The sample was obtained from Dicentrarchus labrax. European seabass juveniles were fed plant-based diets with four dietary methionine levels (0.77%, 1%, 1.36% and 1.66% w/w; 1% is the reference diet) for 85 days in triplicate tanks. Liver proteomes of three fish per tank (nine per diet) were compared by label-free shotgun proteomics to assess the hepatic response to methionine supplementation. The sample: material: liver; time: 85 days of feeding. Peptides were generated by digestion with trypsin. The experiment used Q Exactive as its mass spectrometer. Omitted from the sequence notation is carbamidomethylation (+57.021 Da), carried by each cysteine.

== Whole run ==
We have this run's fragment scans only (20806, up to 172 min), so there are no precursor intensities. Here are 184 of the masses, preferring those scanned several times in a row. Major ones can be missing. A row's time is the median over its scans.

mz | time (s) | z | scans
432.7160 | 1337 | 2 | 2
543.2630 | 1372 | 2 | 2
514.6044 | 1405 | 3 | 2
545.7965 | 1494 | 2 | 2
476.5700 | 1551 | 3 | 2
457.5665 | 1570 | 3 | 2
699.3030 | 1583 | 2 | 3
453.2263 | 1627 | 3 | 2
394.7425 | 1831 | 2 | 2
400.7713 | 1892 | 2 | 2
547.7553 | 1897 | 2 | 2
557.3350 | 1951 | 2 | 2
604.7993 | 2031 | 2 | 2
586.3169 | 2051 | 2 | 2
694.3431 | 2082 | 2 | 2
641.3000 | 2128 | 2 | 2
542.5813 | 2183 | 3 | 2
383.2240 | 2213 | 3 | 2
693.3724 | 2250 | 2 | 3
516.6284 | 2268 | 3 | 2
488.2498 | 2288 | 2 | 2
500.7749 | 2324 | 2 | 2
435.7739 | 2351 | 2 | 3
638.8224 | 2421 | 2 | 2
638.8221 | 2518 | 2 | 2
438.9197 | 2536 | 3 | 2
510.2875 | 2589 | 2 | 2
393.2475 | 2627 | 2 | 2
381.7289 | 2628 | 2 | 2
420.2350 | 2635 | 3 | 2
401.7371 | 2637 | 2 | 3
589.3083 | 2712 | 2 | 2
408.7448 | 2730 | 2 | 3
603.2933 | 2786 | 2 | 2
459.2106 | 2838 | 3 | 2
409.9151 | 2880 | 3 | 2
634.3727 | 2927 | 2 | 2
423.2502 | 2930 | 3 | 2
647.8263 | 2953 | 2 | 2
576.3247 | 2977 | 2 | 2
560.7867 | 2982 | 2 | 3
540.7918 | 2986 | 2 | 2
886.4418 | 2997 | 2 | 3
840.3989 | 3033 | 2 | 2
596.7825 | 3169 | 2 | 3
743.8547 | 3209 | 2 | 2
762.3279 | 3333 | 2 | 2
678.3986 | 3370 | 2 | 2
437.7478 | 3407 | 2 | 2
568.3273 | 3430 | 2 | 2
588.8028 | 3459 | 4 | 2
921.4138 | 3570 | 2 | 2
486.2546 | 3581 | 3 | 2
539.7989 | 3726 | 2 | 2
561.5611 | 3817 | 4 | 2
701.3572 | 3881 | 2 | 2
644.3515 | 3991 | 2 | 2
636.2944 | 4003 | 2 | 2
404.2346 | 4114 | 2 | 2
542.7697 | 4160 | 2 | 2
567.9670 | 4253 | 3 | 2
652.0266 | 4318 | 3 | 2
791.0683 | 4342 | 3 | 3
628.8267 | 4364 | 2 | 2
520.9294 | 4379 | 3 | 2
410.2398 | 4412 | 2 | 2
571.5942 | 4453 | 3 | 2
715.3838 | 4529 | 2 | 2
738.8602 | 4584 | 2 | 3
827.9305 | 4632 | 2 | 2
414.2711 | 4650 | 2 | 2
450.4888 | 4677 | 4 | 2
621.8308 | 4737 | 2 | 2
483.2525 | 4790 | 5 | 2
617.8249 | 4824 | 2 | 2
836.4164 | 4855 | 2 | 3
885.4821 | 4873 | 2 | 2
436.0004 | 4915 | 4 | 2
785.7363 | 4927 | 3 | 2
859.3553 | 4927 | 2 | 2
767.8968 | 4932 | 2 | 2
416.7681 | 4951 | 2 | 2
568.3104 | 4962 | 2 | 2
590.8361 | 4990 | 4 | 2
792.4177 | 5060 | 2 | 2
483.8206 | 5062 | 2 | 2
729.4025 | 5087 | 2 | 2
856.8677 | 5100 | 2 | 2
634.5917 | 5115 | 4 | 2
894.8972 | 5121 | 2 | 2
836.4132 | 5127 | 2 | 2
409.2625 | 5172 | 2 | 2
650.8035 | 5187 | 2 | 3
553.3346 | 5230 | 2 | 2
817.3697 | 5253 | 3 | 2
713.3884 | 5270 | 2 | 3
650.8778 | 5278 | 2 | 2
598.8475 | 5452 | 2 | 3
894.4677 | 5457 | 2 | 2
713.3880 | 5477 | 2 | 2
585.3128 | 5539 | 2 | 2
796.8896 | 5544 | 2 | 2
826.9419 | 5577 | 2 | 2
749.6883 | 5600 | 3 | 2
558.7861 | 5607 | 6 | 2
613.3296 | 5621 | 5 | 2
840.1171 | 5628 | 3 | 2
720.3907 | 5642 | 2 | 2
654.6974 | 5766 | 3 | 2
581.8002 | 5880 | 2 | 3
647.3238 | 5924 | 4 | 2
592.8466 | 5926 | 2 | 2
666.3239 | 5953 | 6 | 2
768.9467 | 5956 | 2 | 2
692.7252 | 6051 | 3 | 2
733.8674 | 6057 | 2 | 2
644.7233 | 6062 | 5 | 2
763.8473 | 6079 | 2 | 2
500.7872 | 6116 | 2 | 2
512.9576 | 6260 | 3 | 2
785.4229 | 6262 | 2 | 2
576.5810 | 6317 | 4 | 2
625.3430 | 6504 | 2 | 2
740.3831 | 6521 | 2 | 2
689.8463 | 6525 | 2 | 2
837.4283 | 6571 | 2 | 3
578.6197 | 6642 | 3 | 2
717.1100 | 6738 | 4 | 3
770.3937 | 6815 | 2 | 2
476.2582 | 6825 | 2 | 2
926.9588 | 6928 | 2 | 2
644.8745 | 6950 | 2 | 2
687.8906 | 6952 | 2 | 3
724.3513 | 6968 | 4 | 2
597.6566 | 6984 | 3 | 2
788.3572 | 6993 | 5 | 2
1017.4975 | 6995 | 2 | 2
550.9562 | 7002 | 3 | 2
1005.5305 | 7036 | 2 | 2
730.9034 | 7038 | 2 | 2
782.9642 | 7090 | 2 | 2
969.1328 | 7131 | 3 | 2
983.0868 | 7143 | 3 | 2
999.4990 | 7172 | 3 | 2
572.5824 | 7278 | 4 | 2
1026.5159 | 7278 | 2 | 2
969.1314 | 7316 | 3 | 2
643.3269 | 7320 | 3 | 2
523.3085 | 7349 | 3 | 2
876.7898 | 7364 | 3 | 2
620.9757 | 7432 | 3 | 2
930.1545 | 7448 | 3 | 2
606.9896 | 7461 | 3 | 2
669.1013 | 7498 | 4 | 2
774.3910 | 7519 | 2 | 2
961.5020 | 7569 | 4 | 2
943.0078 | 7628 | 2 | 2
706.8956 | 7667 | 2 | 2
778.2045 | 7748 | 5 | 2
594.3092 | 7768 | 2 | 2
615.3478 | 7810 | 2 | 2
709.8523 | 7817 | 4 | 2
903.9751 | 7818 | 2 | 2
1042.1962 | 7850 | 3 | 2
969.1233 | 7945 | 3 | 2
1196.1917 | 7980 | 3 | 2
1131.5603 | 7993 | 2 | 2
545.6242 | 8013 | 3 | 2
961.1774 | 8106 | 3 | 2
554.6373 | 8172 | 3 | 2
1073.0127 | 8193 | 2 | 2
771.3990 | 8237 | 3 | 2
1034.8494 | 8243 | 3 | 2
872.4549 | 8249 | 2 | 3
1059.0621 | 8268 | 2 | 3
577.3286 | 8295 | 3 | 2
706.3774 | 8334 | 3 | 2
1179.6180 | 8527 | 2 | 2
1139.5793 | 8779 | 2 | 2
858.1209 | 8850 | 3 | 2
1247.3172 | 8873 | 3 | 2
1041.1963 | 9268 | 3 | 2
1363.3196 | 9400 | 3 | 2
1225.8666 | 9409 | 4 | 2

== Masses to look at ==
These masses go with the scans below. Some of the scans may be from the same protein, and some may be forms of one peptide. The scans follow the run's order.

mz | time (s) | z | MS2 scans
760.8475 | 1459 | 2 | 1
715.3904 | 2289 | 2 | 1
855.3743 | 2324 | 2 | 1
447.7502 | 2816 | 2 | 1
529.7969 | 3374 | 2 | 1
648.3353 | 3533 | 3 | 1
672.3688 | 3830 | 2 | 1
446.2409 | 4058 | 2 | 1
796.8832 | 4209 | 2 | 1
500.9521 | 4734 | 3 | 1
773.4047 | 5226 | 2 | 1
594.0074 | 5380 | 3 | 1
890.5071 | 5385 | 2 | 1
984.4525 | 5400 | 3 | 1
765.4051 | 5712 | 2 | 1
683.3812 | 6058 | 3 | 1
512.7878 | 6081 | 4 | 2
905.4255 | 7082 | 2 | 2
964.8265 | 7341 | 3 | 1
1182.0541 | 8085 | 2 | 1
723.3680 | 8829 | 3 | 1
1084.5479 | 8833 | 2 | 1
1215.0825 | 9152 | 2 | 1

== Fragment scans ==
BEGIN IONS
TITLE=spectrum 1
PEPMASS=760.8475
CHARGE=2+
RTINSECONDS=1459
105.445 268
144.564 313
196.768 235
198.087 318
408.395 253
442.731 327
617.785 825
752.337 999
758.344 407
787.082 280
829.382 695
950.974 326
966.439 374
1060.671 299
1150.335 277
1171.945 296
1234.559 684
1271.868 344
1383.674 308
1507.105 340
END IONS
Best hit: QSAPGNHAGFEYSR - 0.90
Protein: Cystathionine gamma-lyase (cth, A0A8P4GIV2)
Peak annotations: b2-H2O (198.087), y11²⁺ (617.785), precursor-NH3²⁺ (752.337), y6 (758.344), y7 (829.382), y8 (966.439), y11 (1234.559)

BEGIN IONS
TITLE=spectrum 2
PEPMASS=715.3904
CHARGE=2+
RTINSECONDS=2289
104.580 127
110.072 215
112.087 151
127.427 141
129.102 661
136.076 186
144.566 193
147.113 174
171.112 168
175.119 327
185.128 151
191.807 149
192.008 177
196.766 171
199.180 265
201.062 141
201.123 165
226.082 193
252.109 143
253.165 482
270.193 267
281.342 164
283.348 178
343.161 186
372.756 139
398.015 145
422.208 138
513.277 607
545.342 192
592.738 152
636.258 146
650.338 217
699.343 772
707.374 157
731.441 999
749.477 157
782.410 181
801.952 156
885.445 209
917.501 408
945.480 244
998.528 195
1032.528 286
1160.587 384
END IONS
Best hit: IRQDADSVITVGR - 0.99
Protein: Golgi resident protein GCP60 (acbd3, A0A8C4HJ37)
Peak annotations: immonium R-NH3 (112.087), y1 (175.119), internal TV (201.123), b2-NH3 (253.165), b2 (270.193), b4 (513.277), y5 (545.342), y12-NH3²⁺ (650.338), b6 (699.343), y7 (731.441), b8 (885.445), y9 (917.501), b9 (998.528), y10 (1032.528), y11 (1160.587)

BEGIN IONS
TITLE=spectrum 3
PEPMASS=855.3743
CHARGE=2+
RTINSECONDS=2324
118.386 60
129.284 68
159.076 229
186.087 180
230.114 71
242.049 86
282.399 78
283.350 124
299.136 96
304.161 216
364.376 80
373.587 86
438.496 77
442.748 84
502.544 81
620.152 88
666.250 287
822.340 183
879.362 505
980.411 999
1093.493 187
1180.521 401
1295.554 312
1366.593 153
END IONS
Best hit: SAANADSITGGVSCDER - 0.99
Protein: Si:ch211-11k18.4 (A0A8C4ILF0)
Peak annotations: b2 (159.076), internal AN (186.087), b3 (230.114), y2 (304.161), y5 (666.250), y7 (822.340), y8 (879.362), y9 (980.411), y10 (1093.493), y11 (1180.521), y12 (1295.554), y13 (1366.593)

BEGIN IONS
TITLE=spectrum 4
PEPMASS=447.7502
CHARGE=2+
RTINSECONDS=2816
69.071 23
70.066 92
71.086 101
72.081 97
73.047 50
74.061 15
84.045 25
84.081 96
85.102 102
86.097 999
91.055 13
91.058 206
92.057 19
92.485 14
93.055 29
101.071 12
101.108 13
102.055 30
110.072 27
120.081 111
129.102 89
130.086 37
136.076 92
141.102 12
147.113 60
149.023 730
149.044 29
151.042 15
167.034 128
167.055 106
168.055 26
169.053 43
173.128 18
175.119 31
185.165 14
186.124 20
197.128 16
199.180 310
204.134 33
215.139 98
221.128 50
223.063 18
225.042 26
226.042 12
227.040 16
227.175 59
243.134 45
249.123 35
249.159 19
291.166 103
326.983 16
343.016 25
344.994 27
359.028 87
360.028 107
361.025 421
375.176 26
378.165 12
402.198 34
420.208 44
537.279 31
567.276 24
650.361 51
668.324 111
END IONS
Best hit: LITFESGK - 0.90
Protein: Succinate-semialdehyde dehydrogenase (A0A8P4G5P1)
Peak annotations: immonium T (74.061), immonium E-H2O (84.045), immonium K-NH3 (84.081), immonium L/I (86.097), immonium K (101.108), immonium E (102.055), immonium F (120.081), y1-H2O (129.102), y1-NH3 (130.086), y1 (147.113), y2-H2O (186.124), a2 (199.180), y2 (204.134), b2 (227.175), y3 (291.166), internal TFE (378.165), y4-H2O (402.198), y4 (420.208), y5 (567.276), y6 (668.324)

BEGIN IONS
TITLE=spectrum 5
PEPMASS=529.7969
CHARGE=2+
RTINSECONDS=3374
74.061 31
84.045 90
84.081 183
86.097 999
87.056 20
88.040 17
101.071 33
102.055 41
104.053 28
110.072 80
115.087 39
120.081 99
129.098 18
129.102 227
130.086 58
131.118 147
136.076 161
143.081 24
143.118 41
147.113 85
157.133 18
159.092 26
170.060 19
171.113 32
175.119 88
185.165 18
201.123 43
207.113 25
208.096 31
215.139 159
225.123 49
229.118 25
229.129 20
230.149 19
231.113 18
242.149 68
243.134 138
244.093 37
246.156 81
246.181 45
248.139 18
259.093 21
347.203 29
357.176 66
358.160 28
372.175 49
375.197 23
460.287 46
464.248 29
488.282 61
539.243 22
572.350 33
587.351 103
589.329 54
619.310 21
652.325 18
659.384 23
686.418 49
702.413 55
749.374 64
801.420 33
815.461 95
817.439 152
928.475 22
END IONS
Best hit: LQDLELTAR - 0.99
Protein: Mitochondrial ribosomal protein S28 (A0A8C4NSU1)
Peak annotations: immonium T (74.061), immonium E-H2O (84.045), immonium L/I (86.097), immonium D (88.040), immonium Q (101.071), immonium E (102.055), y1 (175.119), b2-NH3 (225.123), y2-NH3 (229.129), b2 (242.149), y2 (246.156), y3 (347.203), b3 (357.176), internal DLE (358.160), y4 (460.287), y8-H2O²⁺ (464.248), y5 (589.329), y6 (702.413), y7 (817.439), y8-NH3 (928.475)

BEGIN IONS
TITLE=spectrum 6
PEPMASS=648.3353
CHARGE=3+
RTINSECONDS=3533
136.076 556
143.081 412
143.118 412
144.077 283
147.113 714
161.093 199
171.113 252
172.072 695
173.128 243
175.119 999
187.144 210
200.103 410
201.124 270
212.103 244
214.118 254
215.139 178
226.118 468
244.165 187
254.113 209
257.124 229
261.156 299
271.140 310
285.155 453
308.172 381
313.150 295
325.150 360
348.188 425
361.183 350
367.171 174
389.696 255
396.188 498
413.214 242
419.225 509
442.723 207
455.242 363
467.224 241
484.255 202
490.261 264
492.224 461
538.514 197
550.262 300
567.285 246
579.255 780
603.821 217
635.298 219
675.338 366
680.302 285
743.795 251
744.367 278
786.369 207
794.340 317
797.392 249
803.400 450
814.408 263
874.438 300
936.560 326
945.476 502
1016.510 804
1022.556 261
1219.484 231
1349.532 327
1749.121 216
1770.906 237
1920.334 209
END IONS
Best hit: QAAAAATQTIAAAQNAAASNK - 0.99
Protein: Talin 2a (tln2a, A0A8C4IQ23)
Peak annotations: y1 (147.113), b2 (200.103), internal AAA (214.118), b3-NH3 (254.113), internal NAA (257.124), y2 (261.156), b3 (271.140), internal AAAA (285.155), b4-NH3 (325.150), y3 (348.188), b5-NH3 (396.188), b5 (413.214), y4 (419.225), b6-NH3 (467.224), b6 (484.255), y5 (490.261), b7-H2O (567.285), y7 (675.338), y8-NH3 (786.369), y8 (803.400), b9 (814.408), y9 (874.438), y10 (945.476), y11 (1016.510)

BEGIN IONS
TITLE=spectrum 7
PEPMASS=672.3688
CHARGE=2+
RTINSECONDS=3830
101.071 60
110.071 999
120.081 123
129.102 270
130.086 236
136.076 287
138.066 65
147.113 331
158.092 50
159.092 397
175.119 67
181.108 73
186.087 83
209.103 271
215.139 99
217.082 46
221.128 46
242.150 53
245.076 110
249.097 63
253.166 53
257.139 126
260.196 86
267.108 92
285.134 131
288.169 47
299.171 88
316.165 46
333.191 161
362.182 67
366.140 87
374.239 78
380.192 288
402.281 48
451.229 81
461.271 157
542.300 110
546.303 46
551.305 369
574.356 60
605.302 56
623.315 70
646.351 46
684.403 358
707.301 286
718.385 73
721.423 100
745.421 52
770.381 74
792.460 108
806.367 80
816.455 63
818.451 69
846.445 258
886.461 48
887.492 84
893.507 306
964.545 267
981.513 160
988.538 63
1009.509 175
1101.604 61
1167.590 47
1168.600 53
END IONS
Best hit: LEHATAFLSNLK - 0.99
Protein: Cystathionine gamma-lyase (cth, A0A8P4GIV2)
Peak annotations: immonium H (110.071), immonium F (120.081), y1-H2O (129.102), y1-NH3 (130.086), y1 (147.113), internal HA-CO (181.108), internal HA (209.103), a2 (215.139), internal EH-H2O (249.097), y2 (260.196), internal EH (267.108), b3-H2O (362.182), y3 (374.239), b3 (380.192), b4 (451.229), y4 (461.271), y10-H2O²⁺ (542.300), y10²⁺ (551.305), y5 (574.356), b6-H2O (605.302), b6 (623.315), y6 (721.423), b7 (770.381), y7 (792.460), y8 (893.507), y9 (964.545), y10 (1101.604)

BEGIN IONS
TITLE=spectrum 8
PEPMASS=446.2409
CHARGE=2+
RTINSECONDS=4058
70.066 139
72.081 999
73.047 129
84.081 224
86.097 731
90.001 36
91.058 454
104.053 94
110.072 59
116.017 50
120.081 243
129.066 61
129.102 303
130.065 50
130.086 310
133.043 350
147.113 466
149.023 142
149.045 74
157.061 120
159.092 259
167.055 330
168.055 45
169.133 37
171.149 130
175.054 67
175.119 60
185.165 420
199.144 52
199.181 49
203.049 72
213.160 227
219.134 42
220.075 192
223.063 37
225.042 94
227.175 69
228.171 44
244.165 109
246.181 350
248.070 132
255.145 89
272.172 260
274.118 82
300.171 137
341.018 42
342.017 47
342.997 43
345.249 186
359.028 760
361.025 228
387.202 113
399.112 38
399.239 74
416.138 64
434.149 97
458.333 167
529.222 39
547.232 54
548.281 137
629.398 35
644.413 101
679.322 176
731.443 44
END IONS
Best hit: CSWLVVK - 0.99
Protein: Farnesyl pyrophosphate synthase (fdps, A0A8C4EZ64)
Peak annotations: immonium V (72.081), immonium K-NH3 (84.081), immonium L/I (86.097), y1-H2O (129.102), y1-NH3 (130.086), a1 (133.043), y1 (147.113), immonium W (159.092), internal VV-CO (171.149), internal LV-CO (185.165), internal VV (199.144), internal LV (213.160), a2 (220.075), y2-H2O (228.171), y2 (246.181), b2 (248.070), internal SW (274.118), internal WL (300.171), y3 (345.249), internal SWL (387.202), internal WLV (399.239), b3-H2O (416.138), b3 (434.149), y4 (458.333), b4-H2O (529.222), b4 (547.232), y5 (644.413), y6 (731.443)

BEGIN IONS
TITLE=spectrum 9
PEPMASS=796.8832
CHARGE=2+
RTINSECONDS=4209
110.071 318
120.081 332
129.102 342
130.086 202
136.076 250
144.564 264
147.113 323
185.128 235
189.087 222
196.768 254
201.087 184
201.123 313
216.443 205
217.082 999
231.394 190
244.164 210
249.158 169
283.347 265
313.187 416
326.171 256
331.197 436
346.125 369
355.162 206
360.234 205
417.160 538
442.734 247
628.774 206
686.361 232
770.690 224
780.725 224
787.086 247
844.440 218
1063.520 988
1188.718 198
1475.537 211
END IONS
Best hit: SEEAIYDVAFHPSK - 0.99
Protein: Striatin-3 (A0A8P4KKM2)
Peak annotations: immonium H (110.071), immonium F (120.081), y1-H2O (129.102), y1-NH3 (130.086), immonium Y (136.076), y1 (147.113), internal AI (185.128), a2 (189.087), internal EA (201.087), b2 (217.082), y3-H2O (313.187), y3 (331.197), b3 (346.125), b4 (417.160), y6 (686.361), y9 (1063.520)

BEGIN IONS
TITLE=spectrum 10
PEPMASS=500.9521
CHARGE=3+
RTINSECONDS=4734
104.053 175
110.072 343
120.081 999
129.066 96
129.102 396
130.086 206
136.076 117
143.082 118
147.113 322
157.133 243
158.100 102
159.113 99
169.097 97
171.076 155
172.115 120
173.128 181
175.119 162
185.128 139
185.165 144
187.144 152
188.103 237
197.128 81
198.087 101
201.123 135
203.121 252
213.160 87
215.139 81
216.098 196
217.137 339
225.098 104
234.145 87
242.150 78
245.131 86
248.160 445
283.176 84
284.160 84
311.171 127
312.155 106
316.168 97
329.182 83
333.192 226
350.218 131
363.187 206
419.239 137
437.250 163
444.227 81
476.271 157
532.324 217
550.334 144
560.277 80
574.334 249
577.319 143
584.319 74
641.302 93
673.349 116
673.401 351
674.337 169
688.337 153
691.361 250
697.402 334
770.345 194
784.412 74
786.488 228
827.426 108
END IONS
Best hit: IVHSLFLNTLDTK - 0.99
Protein: HotDog ACOT-type domain-containing protein (acot9.1, A0A8C4EBN3)
Peak annotations: immonium H (110.072), immonium F (120.081), y1-H2O (129.102), y1-NH3 (130.086), y1 (147.113), internal SL-CO (173.128), a2 (185.165), internal TL-CO (187.144), internal NT-CO (188.103), internal TL-H2O (197.128), internal NT-H2O (198.087), internal SL (201.123), b2 (213.160), internal TL (215.139), internal NT (216.098), internal HS (225.098), y2 (248.160), internal LNT-H2O (311.171), internal LNT (329.182), b3 (350.218), y3 (363.187), b4-H2O (419.239), b4 (437.250), y4 (476.271), b5-H2O (532.324), b5 (550.334), y5 (577.319), y6-H2O (673.349), y6-NH3 (674.337), y6 (691.361), b6 (697.402)

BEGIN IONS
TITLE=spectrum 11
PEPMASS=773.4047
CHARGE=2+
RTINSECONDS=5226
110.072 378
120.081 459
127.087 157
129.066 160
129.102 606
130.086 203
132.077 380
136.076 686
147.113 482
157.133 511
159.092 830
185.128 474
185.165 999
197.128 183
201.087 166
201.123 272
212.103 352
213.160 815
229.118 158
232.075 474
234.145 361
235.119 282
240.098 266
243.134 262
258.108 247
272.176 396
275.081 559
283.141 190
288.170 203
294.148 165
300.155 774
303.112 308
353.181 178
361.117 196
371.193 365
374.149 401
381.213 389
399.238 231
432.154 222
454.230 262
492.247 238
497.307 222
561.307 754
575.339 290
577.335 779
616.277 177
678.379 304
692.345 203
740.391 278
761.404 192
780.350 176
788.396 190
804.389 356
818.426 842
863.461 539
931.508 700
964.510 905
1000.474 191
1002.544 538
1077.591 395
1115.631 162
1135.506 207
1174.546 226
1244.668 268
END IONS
Best hit: LVWIETPTNPTM[Oxidation]K - 0.99
Protein: Cystathionine gamma-lyase (cth, A0A8P4GIV2)
Peak annotations: y1-H2O (129.102), y1-NH3 (130.086), y1 (147.113), immonium W (159.092), a2 (185.165), b2 (213.160), y2 (294.148), b3 (399.238), y4 (492.247), y7-CH4SO (740.391), y7 (804.389)
Probable second peptide in the scan: VLEQLTGQTPVFSK/2 at m/z 773.93, with y2 (234.145), y3 (381.213), y5 (577.335), y6 (678.379), y8 (863.461), y9 (964.510), y10 (1077.591)

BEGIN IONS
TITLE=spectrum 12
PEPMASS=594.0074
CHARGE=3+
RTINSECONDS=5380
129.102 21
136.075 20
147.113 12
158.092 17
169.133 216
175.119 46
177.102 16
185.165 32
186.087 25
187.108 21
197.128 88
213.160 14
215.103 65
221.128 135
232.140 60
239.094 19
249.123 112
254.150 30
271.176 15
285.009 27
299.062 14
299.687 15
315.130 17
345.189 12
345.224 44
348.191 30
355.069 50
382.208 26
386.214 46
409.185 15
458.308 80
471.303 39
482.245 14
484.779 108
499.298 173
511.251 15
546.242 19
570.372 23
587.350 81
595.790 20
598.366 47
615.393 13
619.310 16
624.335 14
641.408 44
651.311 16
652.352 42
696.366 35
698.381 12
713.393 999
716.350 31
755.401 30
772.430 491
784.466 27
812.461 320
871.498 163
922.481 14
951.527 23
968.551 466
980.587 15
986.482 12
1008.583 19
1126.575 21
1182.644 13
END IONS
Best hit: RTGAIVDVPVGQELLGR - 0.99
Protein: a variant or close relative of ATP synthase subunit alpha (LOC127376068, A0A8C4HGE2)
Peak annotations: b3²⁺ (158.092), internal VP-CO (169.133), y1 (175.119), internal IV-CO (185.165), internal GQ (186.087), internal VD-CO (187.108), internal VP (197.128), internal IV (213.160), internal VD (215.103), y2 (232.140), internal PVG (254.150), b6²⁺ (299.687), internal GQE (315.130), y3 (345.224), b7-H2O²⁺ (348.191), internal PVGQ (382.208), b4 (386.214), y4 (458.308), a5 (471.303), y9²⁺ (484.779), b5 (499.298), internal PVGQE (511.251), a6 (570.372), y5 (587.350), b6 (598.366), internal PVGQEL (624.335), b7-NH3 (696.366), y6-NH3 (698.381), b7 (713.393), y7-NH3 (755.401), y7 (772.430), a8 (784.466), b8 (812.461), y8 (871.498), y9-NH3 (951.527), y9 (968.551), a10 (980.587), b10 (1008.583), y11 (1182.644)

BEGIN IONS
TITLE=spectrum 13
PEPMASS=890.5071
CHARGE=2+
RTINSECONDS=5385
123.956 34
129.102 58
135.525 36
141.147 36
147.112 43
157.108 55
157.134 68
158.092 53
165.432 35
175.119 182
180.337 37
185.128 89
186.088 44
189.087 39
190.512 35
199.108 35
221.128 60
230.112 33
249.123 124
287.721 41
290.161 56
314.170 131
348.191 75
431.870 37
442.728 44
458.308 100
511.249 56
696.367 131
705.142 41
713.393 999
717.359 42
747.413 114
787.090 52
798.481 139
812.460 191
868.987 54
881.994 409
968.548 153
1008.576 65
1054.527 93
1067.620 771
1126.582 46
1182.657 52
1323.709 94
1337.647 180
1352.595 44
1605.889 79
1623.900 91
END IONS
Same neutral mass as scan 12, in a different charge state and at about the same time. The peaks in common include that scan's b7, b8, b10, y1, y4 and y9.
Best hit: RTGAIVDVPVGQELLGR - 0.90
Protein: a variant or close relative of ATP synthase subunit alpha (LOC127376068, A0A8C4HGE2)
Peak annotations: y1-H2O (157.108), internal AI-CO (157.134), y1-NH3 (158.092), y1 (175.119), internal AI (185.128), internal GQ (186.088), internal TGA (230.112), internal VDV (314.170), y4 (458.308), internal PVGQE (511.249), b7-NH3 (696.367), b7 (713.393), b8 (812.460), precursor-NH3²⁺ (881.994), y9 (968.548), b10 (1008.576), y10 (1067.620), b16 (1605.889), y16 (1623.900)

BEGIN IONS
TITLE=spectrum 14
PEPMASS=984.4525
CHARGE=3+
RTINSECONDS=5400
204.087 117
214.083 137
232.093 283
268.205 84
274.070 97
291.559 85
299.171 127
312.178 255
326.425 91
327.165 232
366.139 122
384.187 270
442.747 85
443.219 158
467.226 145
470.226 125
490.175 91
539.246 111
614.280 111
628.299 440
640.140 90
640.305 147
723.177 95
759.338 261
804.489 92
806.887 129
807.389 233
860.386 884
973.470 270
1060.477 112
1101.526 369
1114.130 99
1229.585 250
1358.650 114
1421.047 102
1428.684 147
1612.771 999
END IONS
Best hit: SGSIGTESLSMGTMPSAQQQITMGQMHR - 0.90
Protein: Talin 2a (tln2a, A0A8C4IQ23)
Peak annotations: b3-H2O (214.083), b3 (232.093), y2 (312.178), b4-H2O (327.165), b5-H2O (384.187), y3 (443.219), b7-H2O (614.280), y5 (628.299), internal PSAQQQ (640.305), y6 (759.338), y14²⁺ (806.887), y14²⁺ M+1 (807.389), y7 (860.386), y8 (973.470), y19²⁺ (1060.477), y9 (1101.526), y10 (1229.585), y12 (1428.684), y14 (1612.771)

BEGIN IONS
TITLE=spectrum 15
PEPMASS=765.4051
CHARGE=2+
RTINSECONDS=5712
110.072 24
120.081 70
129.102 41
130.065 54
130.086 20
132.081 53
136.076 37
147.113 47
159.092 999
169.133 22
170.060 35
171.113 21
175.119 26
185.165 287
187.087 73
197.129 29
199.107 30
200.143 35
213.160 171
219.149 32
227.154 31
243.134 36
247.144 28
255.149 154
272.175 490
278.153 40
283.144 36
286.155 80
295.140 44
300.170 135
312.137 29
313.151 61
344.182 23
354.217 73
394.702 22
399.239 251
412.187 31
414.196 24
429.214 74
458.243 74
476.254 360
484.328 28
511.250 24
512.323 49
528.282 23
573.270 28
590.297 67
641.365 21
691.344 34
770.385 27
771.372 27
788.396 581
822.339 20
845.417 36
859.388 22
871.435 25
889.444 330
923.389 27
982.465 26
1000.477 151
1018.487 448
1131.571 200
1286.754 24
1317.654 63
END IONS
Against scan 11, this peptide measures about 16.00 Da lighter. Shared peaks include that scan's b2, b3 and y1. Shifted by that mass: scan 11's y2 to 278.153, y4 to 476.254, y7 to 788.396.
Best hit: LVWIETPTNPTMK - 0.99
Protein: Cystathionine gamma-lyase (cth, A0A8P4GIV2)
Peak annotations: y1-H2O (129.102), y1-NH3 (130.086), y1 (147.113), immonium W (159.092), internal TP-CO (171.113), a2 (185.165), internal TP (199.107), b2 (213.160), internal IE (243.134), internal WI-CO (272.175), y2 (278.153), internal VW (286.155), internal PTN-H2O (295.140), internal WI (300.170), internal PTN (313.151), internal IET (344.182), y7²⁺ (394.702), b3 (399.239), internal TPTN (414.196), internal WIE (429.214), y4-H2O (458.243), y4 (476.254), a4 (484.328), internal PTNPT (511.250), b4 (512.323), internal VWIE (528.282), y5-NH3 (573.270), y5 (590.297), b5 (641.365), y6 (691.344), y7-H2O (770.385), y7-NH3 (771.372), y7 (788.396), y8-H2O (871.435), y8 (889.444), y9-H2O (1000.477), y9 (1018.487), y10 (1131.571), y11 (1317.654)

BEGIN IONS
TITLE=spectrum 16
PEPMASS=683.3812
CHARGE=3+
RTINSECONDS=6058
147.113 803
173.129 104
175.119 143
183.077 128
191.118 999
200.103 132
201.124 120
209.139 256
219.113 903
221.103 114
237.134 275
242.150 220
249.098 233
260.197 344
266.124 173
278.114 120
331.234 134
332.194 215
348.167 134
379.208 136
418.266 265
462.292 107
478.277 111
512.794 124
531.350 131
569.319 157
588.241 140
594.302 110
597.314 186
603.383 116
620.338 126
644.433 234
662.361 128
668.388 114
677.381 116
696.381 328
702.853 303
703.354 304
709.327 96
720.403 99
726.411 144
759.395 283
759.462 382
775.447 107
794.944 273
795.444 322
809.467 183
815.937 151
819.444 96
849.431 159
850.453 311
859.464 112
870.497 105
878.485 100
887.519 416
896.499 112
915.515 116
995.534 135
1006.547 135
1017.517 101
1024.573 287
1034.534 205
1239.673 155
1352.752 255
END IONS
Best hit: AFLQHVLSQHQDLLSAIK - 0.99
Protein: ATP synthase subunit alpha (LOC127376068, A0A8C4HGE2)
Peak annotations: y1 (147.113), a2 (191.118), y4-NH3²⁺ (201.124), internal HV-CO (209.139), b2 (219.113), internal HV (237.134), internal LQ (242.150), y2 (260.197), internal QH (266.124), y3 (331.234), b3 (332.194), internal LQH (379.208), y4 (418.266), internal LQHV (478.277), y9²⁺ (512.794), y5 (531.350), a5 (569.319), b5 (597.314), y11²⁺ (620.338), y6 (644.433), a6 (668.388), precursor-H2O³⁺ (677.381), b6 (696.381), b12²⁺ (702.853), b12²⁺ M+1 (703.354), y13²⁺ (726.411), b13²⁺ (759.395), y7 (759.462), y14²⁺ (794.944), y14²⁺ M+1 (795.444), b7 (809.467), b14²⁺ (815.937), b15-H2O²⁺ (850.453), y8-NH3 (870.497), b8-H2O (878.485), y8 (887.519), b8 (896.499), y16²⁺ (915.515), b9-H2O (1006.547), precursor²⁺ (1024.573), y11 (1239.673), y12 (1352.752)

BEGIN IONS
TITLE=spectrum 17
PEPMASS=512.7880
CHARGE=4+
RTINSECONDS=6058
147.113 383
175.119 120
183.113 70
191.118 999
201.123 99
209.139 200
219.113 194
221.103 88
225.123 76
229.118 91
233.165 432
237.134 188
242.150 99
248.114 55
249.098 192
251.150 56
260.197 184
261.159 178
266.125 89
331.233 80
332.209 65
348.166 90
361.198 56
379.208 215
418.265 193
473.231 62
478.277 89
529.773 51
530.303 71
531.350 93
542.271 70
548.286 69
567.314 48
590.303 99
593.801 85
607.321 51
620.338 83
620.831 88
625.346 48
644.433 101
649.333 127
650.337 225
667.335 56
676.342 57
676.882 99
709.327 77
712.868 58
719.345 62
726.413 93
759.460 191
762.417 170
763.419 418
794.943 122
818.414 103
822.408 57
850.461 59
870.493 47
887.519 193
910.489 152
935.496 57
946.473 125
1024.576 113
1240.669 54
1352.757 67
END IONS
The same neutral mass as scan 16, in a different charge state and at about the same time. The peaks in common include that scan's y5, y6, y7, y8, y11²⁺, y12, y13²⁺ and y14²⁺.
Best hit: AFLQHVLSQHQDLLSAIK - 0.99
Protein: ATP synthase subunit alpha (LOC127376068, A0A8C4HGE2)
Peak annotations: y1 (147.113), a2 (191.118), y4-NH3²⁺ (201.123), internal HV-CO (209.139), b2 (219.113), internal DL (229.118), internal FL-CO (233.165), internal HV (237.134), internal LQ (242.150), y2 (260.197), internal FL (261.159), internal QH (266.125), y3 (331.233), internal LQH (379.208), y4 (418.265), internal LQHV (478.277), y14³⁺ (530.303), y5 (531.350), y11²⁺ (620.338), y6 (644.433), y12²⁺ (676.882), y13²⁺ (726.413), y7 (759.460), y14²⁺ (794.943), y8-NH3 (870.493), y8 (887.519), y12 (1352.757)

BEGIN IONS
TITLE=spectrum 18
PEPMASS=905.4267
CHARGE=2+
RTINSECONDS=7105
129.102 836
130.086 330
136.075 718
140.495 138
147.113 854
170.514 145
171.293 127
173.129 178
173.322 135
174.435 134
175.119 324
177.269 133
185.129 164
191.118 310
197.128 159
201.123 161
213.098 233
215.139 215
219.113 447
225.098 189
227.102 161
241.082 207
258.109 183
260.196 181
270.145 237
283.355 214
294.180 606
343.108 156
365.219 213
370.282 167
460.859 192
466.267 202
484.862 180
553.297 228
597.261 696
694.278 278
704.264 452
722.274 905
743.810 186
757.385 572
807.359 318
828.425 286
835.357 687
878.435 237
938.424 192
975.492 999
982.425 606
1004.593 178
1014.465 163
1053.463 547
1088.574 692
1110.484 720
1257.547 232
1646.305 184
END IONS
Best hit: [Gln->pyro-Glu]-QEEQSHLFAGFSTAFK - 0.99
Protein: Cystathionine gamma-lyase (cth, A0A8P4GIV2)
Peak annotations: y1-H2O (129.102), y1-NH3 (130.086), y1 (147.113), internal FA-CO (191.118), internal FA (219.113), internal SH (225.098), b2 (241.082), internal EQ (258.109), y2 (294.180), y3 (365.219), y4 (466.267), y5 (553.297), a6 (694.278), b6-H2O (704.264), b6 (722.274), y7 (757.385), a7 (807.359), y8 (828.425), b7 (835.357), y9 (975.492), b8 (982.425), b9 (1053.463), y10 (1088.574), b10 (1110.484), b11 (1257.547)

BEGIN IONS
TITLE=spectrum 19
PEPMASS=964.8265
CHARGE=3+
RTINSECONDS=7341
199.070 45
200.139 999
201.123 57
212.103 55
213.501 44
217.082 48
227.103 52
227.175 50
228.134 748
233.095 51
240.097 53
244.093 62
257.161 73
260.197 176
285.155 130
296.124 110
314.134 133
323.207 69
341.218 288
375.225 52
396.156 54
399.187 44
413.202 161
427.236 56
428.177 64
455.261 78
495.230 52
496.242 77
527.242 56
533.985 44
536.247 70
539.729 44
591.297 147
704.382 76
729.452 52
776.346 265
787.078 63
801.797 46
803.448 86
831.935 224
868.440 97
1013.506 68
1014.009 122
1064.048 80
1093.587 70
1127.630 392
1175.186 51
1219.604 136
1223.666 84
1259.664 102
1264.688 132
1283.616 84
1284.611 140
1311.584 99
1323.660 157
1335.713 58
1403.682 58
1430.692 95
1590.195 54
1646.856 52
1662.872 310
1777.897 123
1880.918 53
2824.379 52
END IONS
Best hit: NILNPSEVTFDPETAHPNLVLSEDLK - 0.99
Protein: Uncharacterized protein (DLA_It03560, E6ZFI1)
Peak annotations: internal SE-H2O (199.070), a2 (200.139), internal VT (201.123), internal NP (212.103), internal SE (217.082), internal PE (227.103), internal IL (227.175), b2 (228.134), y2 (260.197), internal PSE-H2O (296.124), internal PSE (314.134), b3-H2O (323.207), b3 (341.218), y3 (375.225), internal PETA (399.187), internal PSEV (413.202), internal NPSE (428.177), b4 (455.261), internal PETAH (536.247), y5 (591.297), y6 (704.382), y7 (803.448), y15²⁺ (831.935), y18²⁺ (1013.506), y18²⁺ M+1 (1014.009), y10 (1127.630), y22²⁺ (1219.604), y11 (1264.688), y12 (1335.713), y15 (1662.872), y16 (1777.897)

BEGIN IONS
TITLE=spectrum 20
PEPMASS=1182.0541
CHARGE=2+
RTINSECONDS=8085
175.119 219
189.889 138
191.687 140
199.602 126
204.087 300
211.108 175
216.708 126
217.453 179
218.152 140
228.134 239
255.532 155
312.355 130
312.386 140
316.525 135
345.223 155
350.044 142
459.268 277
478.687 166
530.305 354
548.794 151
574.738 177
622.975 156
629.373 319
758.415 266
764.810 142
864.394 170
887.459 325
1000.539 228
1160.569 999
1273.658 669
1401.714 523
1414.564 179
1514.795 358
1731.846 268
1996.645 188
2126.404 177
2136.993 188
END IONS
Best hit: VQSDSDGCLQLCLEEVANGLR - 0.99
Protein: HHIP like 1 (A0A8C4NQG5)
Peak annotations: y1 (175.119), b2-NH3 (211.108), b2 (228.134), y3 (345.223), y4 (459.268), y5 (530.305), y6 (629.373), y7 (758.415), y8 (887.459), y9 (1000.539), y10 (1160.569), y11 (1273.658), y12 (1401.714), y13 (1514.795), y15 (1731.846)

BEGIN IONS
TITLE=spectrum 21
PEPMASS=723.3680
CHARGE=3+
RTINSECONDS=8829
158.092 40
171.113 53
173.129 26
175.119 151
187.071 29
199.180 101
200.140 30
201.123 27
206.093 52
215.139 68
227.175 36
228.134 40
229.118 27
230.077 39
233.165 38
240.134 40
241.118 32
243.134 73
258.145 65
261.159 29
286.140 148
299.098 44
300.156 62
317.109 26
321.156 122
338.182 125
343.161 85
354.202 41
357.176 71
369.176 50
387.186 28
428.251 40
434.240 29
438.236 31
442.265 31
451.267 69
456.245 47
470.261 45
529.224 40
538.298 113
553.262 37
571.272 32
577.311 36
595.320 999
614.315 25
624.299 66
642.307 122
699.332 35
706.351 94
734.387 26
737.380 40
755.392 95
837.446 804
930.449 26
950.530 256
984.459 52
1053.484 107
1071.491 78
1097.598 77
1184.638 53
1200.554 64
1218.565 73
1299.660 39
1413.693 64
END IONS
Best hit: DGIGLDAINDSFLLEGSIYR - 0.99
Protein: Farnesyl pyrophosphate synthase (fdps, A0A8C4EZ64)
Peak annotations: y1-NH3 (158.092), internal GI (171.113), internal SI-CO (173.129), y1 (175.119), internal DA (187.071), internal LL-CO (199.180), internal IN-CO (200.140), internal SI (201.123), internal LE-CO (215.139), internal LL (227.175), internal IN (228.134), internal LD (229.118), internal ND (230.077), internal FL-CO (233.165), internal LE (243.134), a3 (258.145), internal FL (261.159), b3 (286.140), internal NDS-H2O (299.098), internal LDA (300.156), internal NDS (317.109), y2-NH3 (321.156), y2 (338.182), b4 (343.161), internal GLDA (357.176), internal LEGS (387.186), a5 (428.251), y3-NH3 (434.240), b5-H2O (438.236), y3 (451.267), b5 (456.245), y4 (538.298), b6-H2O (553.262), b6 (571.272), y5-H2O (577.311), y5 (595.320), a7 (614.315), b7-H2O (624.299), b7 (642.307), y6-H2O (706.351), b8-H2O (737.380), b8 (755.392), y7 (837.446), y8 (950.530), b10 (984.459), b11-H2O (1053.484), b11 (1071.491), y9 (1097.598), y10 (1184.638), b12-H2O (1200.554), b12 (1218.565), y11 (1299.660), y12 (1413.693)

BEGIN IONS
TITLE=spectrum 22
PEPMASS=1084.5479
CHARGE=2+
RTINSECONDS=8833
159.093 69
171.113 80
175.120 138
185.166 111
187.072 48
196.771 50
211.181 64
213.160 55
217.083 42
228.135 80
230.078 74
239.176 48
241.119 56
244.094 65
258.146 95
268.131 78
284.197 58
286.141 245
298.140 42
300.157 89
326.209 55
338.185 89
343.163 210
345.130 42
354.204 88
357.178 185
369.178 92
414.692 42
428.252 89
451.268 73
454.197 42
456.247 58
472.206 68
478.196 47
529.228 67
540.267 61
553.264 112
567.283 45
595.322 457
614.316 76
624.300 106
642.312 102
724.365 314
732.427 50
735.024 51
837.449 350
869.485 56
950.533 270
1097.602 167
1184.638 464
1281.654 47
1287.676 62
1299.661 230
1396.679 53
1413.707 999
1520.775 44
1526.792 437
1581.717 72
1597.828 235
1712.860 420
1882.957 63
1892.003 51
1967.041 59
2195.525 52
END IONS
Same neutral mass as scan 21, in a different charge state and at about the same time. Shared peaks include scan 21's y3, y5, y7, y8, y9, y10, y11 and y12.
Best hit: DGIGLDAINDSFLLEGSIYR - 0.99
Protein: Farnesyl pyrophosphate synthase (fdps, A0A8C4EZ64)
Peak annotations: internal GI (171.113), y1 (175.120), internal DA (187.072), internal IN (228.135), internal ND (230.078), a3 (258.146), b3-H2O (268.131), internal IGL (284.197), b3 (286.141), internal LDA (300.157), y2 (338.185), b4 (343.163), internal GLDA (357.178), a5 (428.252), y3 (451.268), b5 (456.247), b6-H2O (553.264), y5 (595.322), a7 (614.316), b7-H2O (624.300), b7 (642.312), y6 (724.365), y7 (837.449), y8 (950.533), y9 (1097.602), y10 (1184.638), y11-H2O (1281.654), y11 (1299.661), y12-NH3 (1396.679), y12 (1413.707), y13 (1526.792), y14 (1597.828), y15 (1712.860), y17 (1882.957)

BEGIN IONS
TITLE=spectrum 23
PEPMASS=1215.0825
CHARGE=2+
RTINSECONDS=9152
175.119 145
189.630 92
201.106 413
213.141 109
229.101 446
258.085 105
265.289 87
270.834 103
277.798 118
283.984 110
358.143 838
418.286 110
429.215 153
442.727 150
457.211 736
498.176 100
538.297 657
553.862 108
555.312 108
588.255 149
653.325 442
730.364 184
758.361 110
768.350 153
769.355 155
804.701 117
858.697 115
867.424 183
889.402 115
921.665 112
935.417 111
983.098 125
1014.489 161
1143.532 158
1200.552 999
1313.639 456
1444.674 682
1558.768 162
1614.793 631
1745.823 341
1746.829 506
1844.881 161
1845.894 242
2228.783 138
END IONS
Best hit: AGVPMEVMGLMLGEFVDDYTVR - 0.99
Protein: 26S proteasome non-ATPase regulatory subunit 14 (psmd14, A0A8P4G733)
Peak annotations: y1 (175.119), internal PM-CO (201.106), internal PM (229.101), internal PME (358.143), internal VPME (457.211), y4 (538.297), internal PMEVM (588.255), y5 (653.325), y6 (768.350), y7 (867.424), y8 (1014.489), y9 (1143.532), y10 (1200.552), y11 (1313.639), y12 (1444.674), y14 (1614.793), y15 (1745.823), y15 M+1 (1746.829), y16 (1844.881), y16 M+1 (1845.894)

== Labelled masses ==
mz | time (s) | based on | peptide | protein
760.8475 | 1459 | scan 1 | QSAPGNHAGFEYSR | cth
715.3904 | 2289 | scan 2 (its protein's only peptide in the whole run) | IRQDADSVITVGR | acbd3 (rests on one peptide)
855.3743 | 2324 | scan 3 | SAANADSITGGVSCDER | Si:ch211-11k18.4 (A0A8C4ILF0)
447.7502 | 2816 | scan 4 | LITFESGK | Succinate-semialdehyde dehydrogenase (A0A8P4G5P1)
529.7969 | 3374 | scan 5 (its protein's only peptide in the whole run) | LQDLELTAR | Mitochondrial ribosomal protein S28 (A0A8C4NSU1) (rests on one peptide)
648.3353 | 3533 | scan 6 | QAAAAATQTIAAAQNAAASNK | tln2a
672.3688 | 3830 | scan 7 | LEHATAFLSNLK | cth
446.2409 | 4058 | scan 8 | CSWLVVK | fdps
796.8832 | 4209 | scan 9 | SEEAIYDVAFHPSK | Striatin-3 (A0A8P4KKM2)
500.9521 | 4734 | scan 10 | IVHSLFLNTLDTK | acot9.1
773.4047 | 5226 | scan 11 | LVWIETPTNPTM[Oxidation]K | cth
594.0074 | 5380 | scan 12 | RTGAIVDVPVGQELLGR | a variant or close relative of ATP synthase subunit alpha (A0A8C4HGE2)
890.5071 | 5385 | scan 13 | RTGAIVDVPVGQELLGR | a variant or close relative of ATP synthase subunit alpha (A0A8C4HGE2)
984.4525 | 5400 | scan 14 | SGSIGTESLSMGTMPSAQQQITMGQMHR | tln2a
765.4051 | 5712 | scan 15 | LVWIETPTNPTMK | cth
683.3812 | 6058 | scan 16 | AFLQHVLSQHQDLLSAIK | ATP synthase subunit alpha (A0A8C4HGE2)
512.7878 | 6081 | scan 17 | AFLQHVLSQHQDLLSAIK | ATP synthase subunit alpha (A0A8C4HGE2)
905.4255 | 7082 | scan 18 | [Gln->pyro-Glu]-QEEQSHLFAGFSTAFK | cth
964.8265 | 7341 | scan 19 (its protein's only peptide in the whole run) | NILNPSEVTFDPETAHPNLVLSEDLK | Uncharacterized protein (E6ZFI1) (rests on one peptide)
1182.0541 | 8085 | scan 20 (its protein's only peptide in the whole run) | VQSDSDGCLQLCLEEVANGLR | HHIP like 1 (A0A8C4NQG5) (rests on one peptide)
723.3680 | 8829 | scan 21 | DGIGLDAINDSFLLEGSIYR | fdps
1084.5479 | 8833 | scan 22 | DGIGLDAINDSFLLEGSIYR | fdps
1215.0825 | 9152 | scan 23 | AGVPMEVMGLMLGEFVDDYTVR | psmd14

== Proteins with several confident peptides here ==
- Scans 1, 7, 11, 15 and 18: 4 peptides of Cystathionine gamma-lyase (cth, A0A8P4GIV2). These scans cover residues 7-22, 55-68, 159-171 and 329-340 of its 409 residues.
- Scans 6 and 14: 2 peptides of Talin 2a (tln2a, A0A8C4IQ23). These scans cover residues 478-505 and 946-966 of its 2562 residues.
- Scans 8, 21 and 22: 2 peptides of Farnesyl pyrophosphate synthase (fdps, A0A8C4EZ64). These scans cover residues 127-146 and 272-278 of its 358 residues.
- Scans 12, 13, 16 and 17: 2 peptides of ATP synthase subunit alpha (LOC127376068, A0A8C4HGE2) or of its close relatives.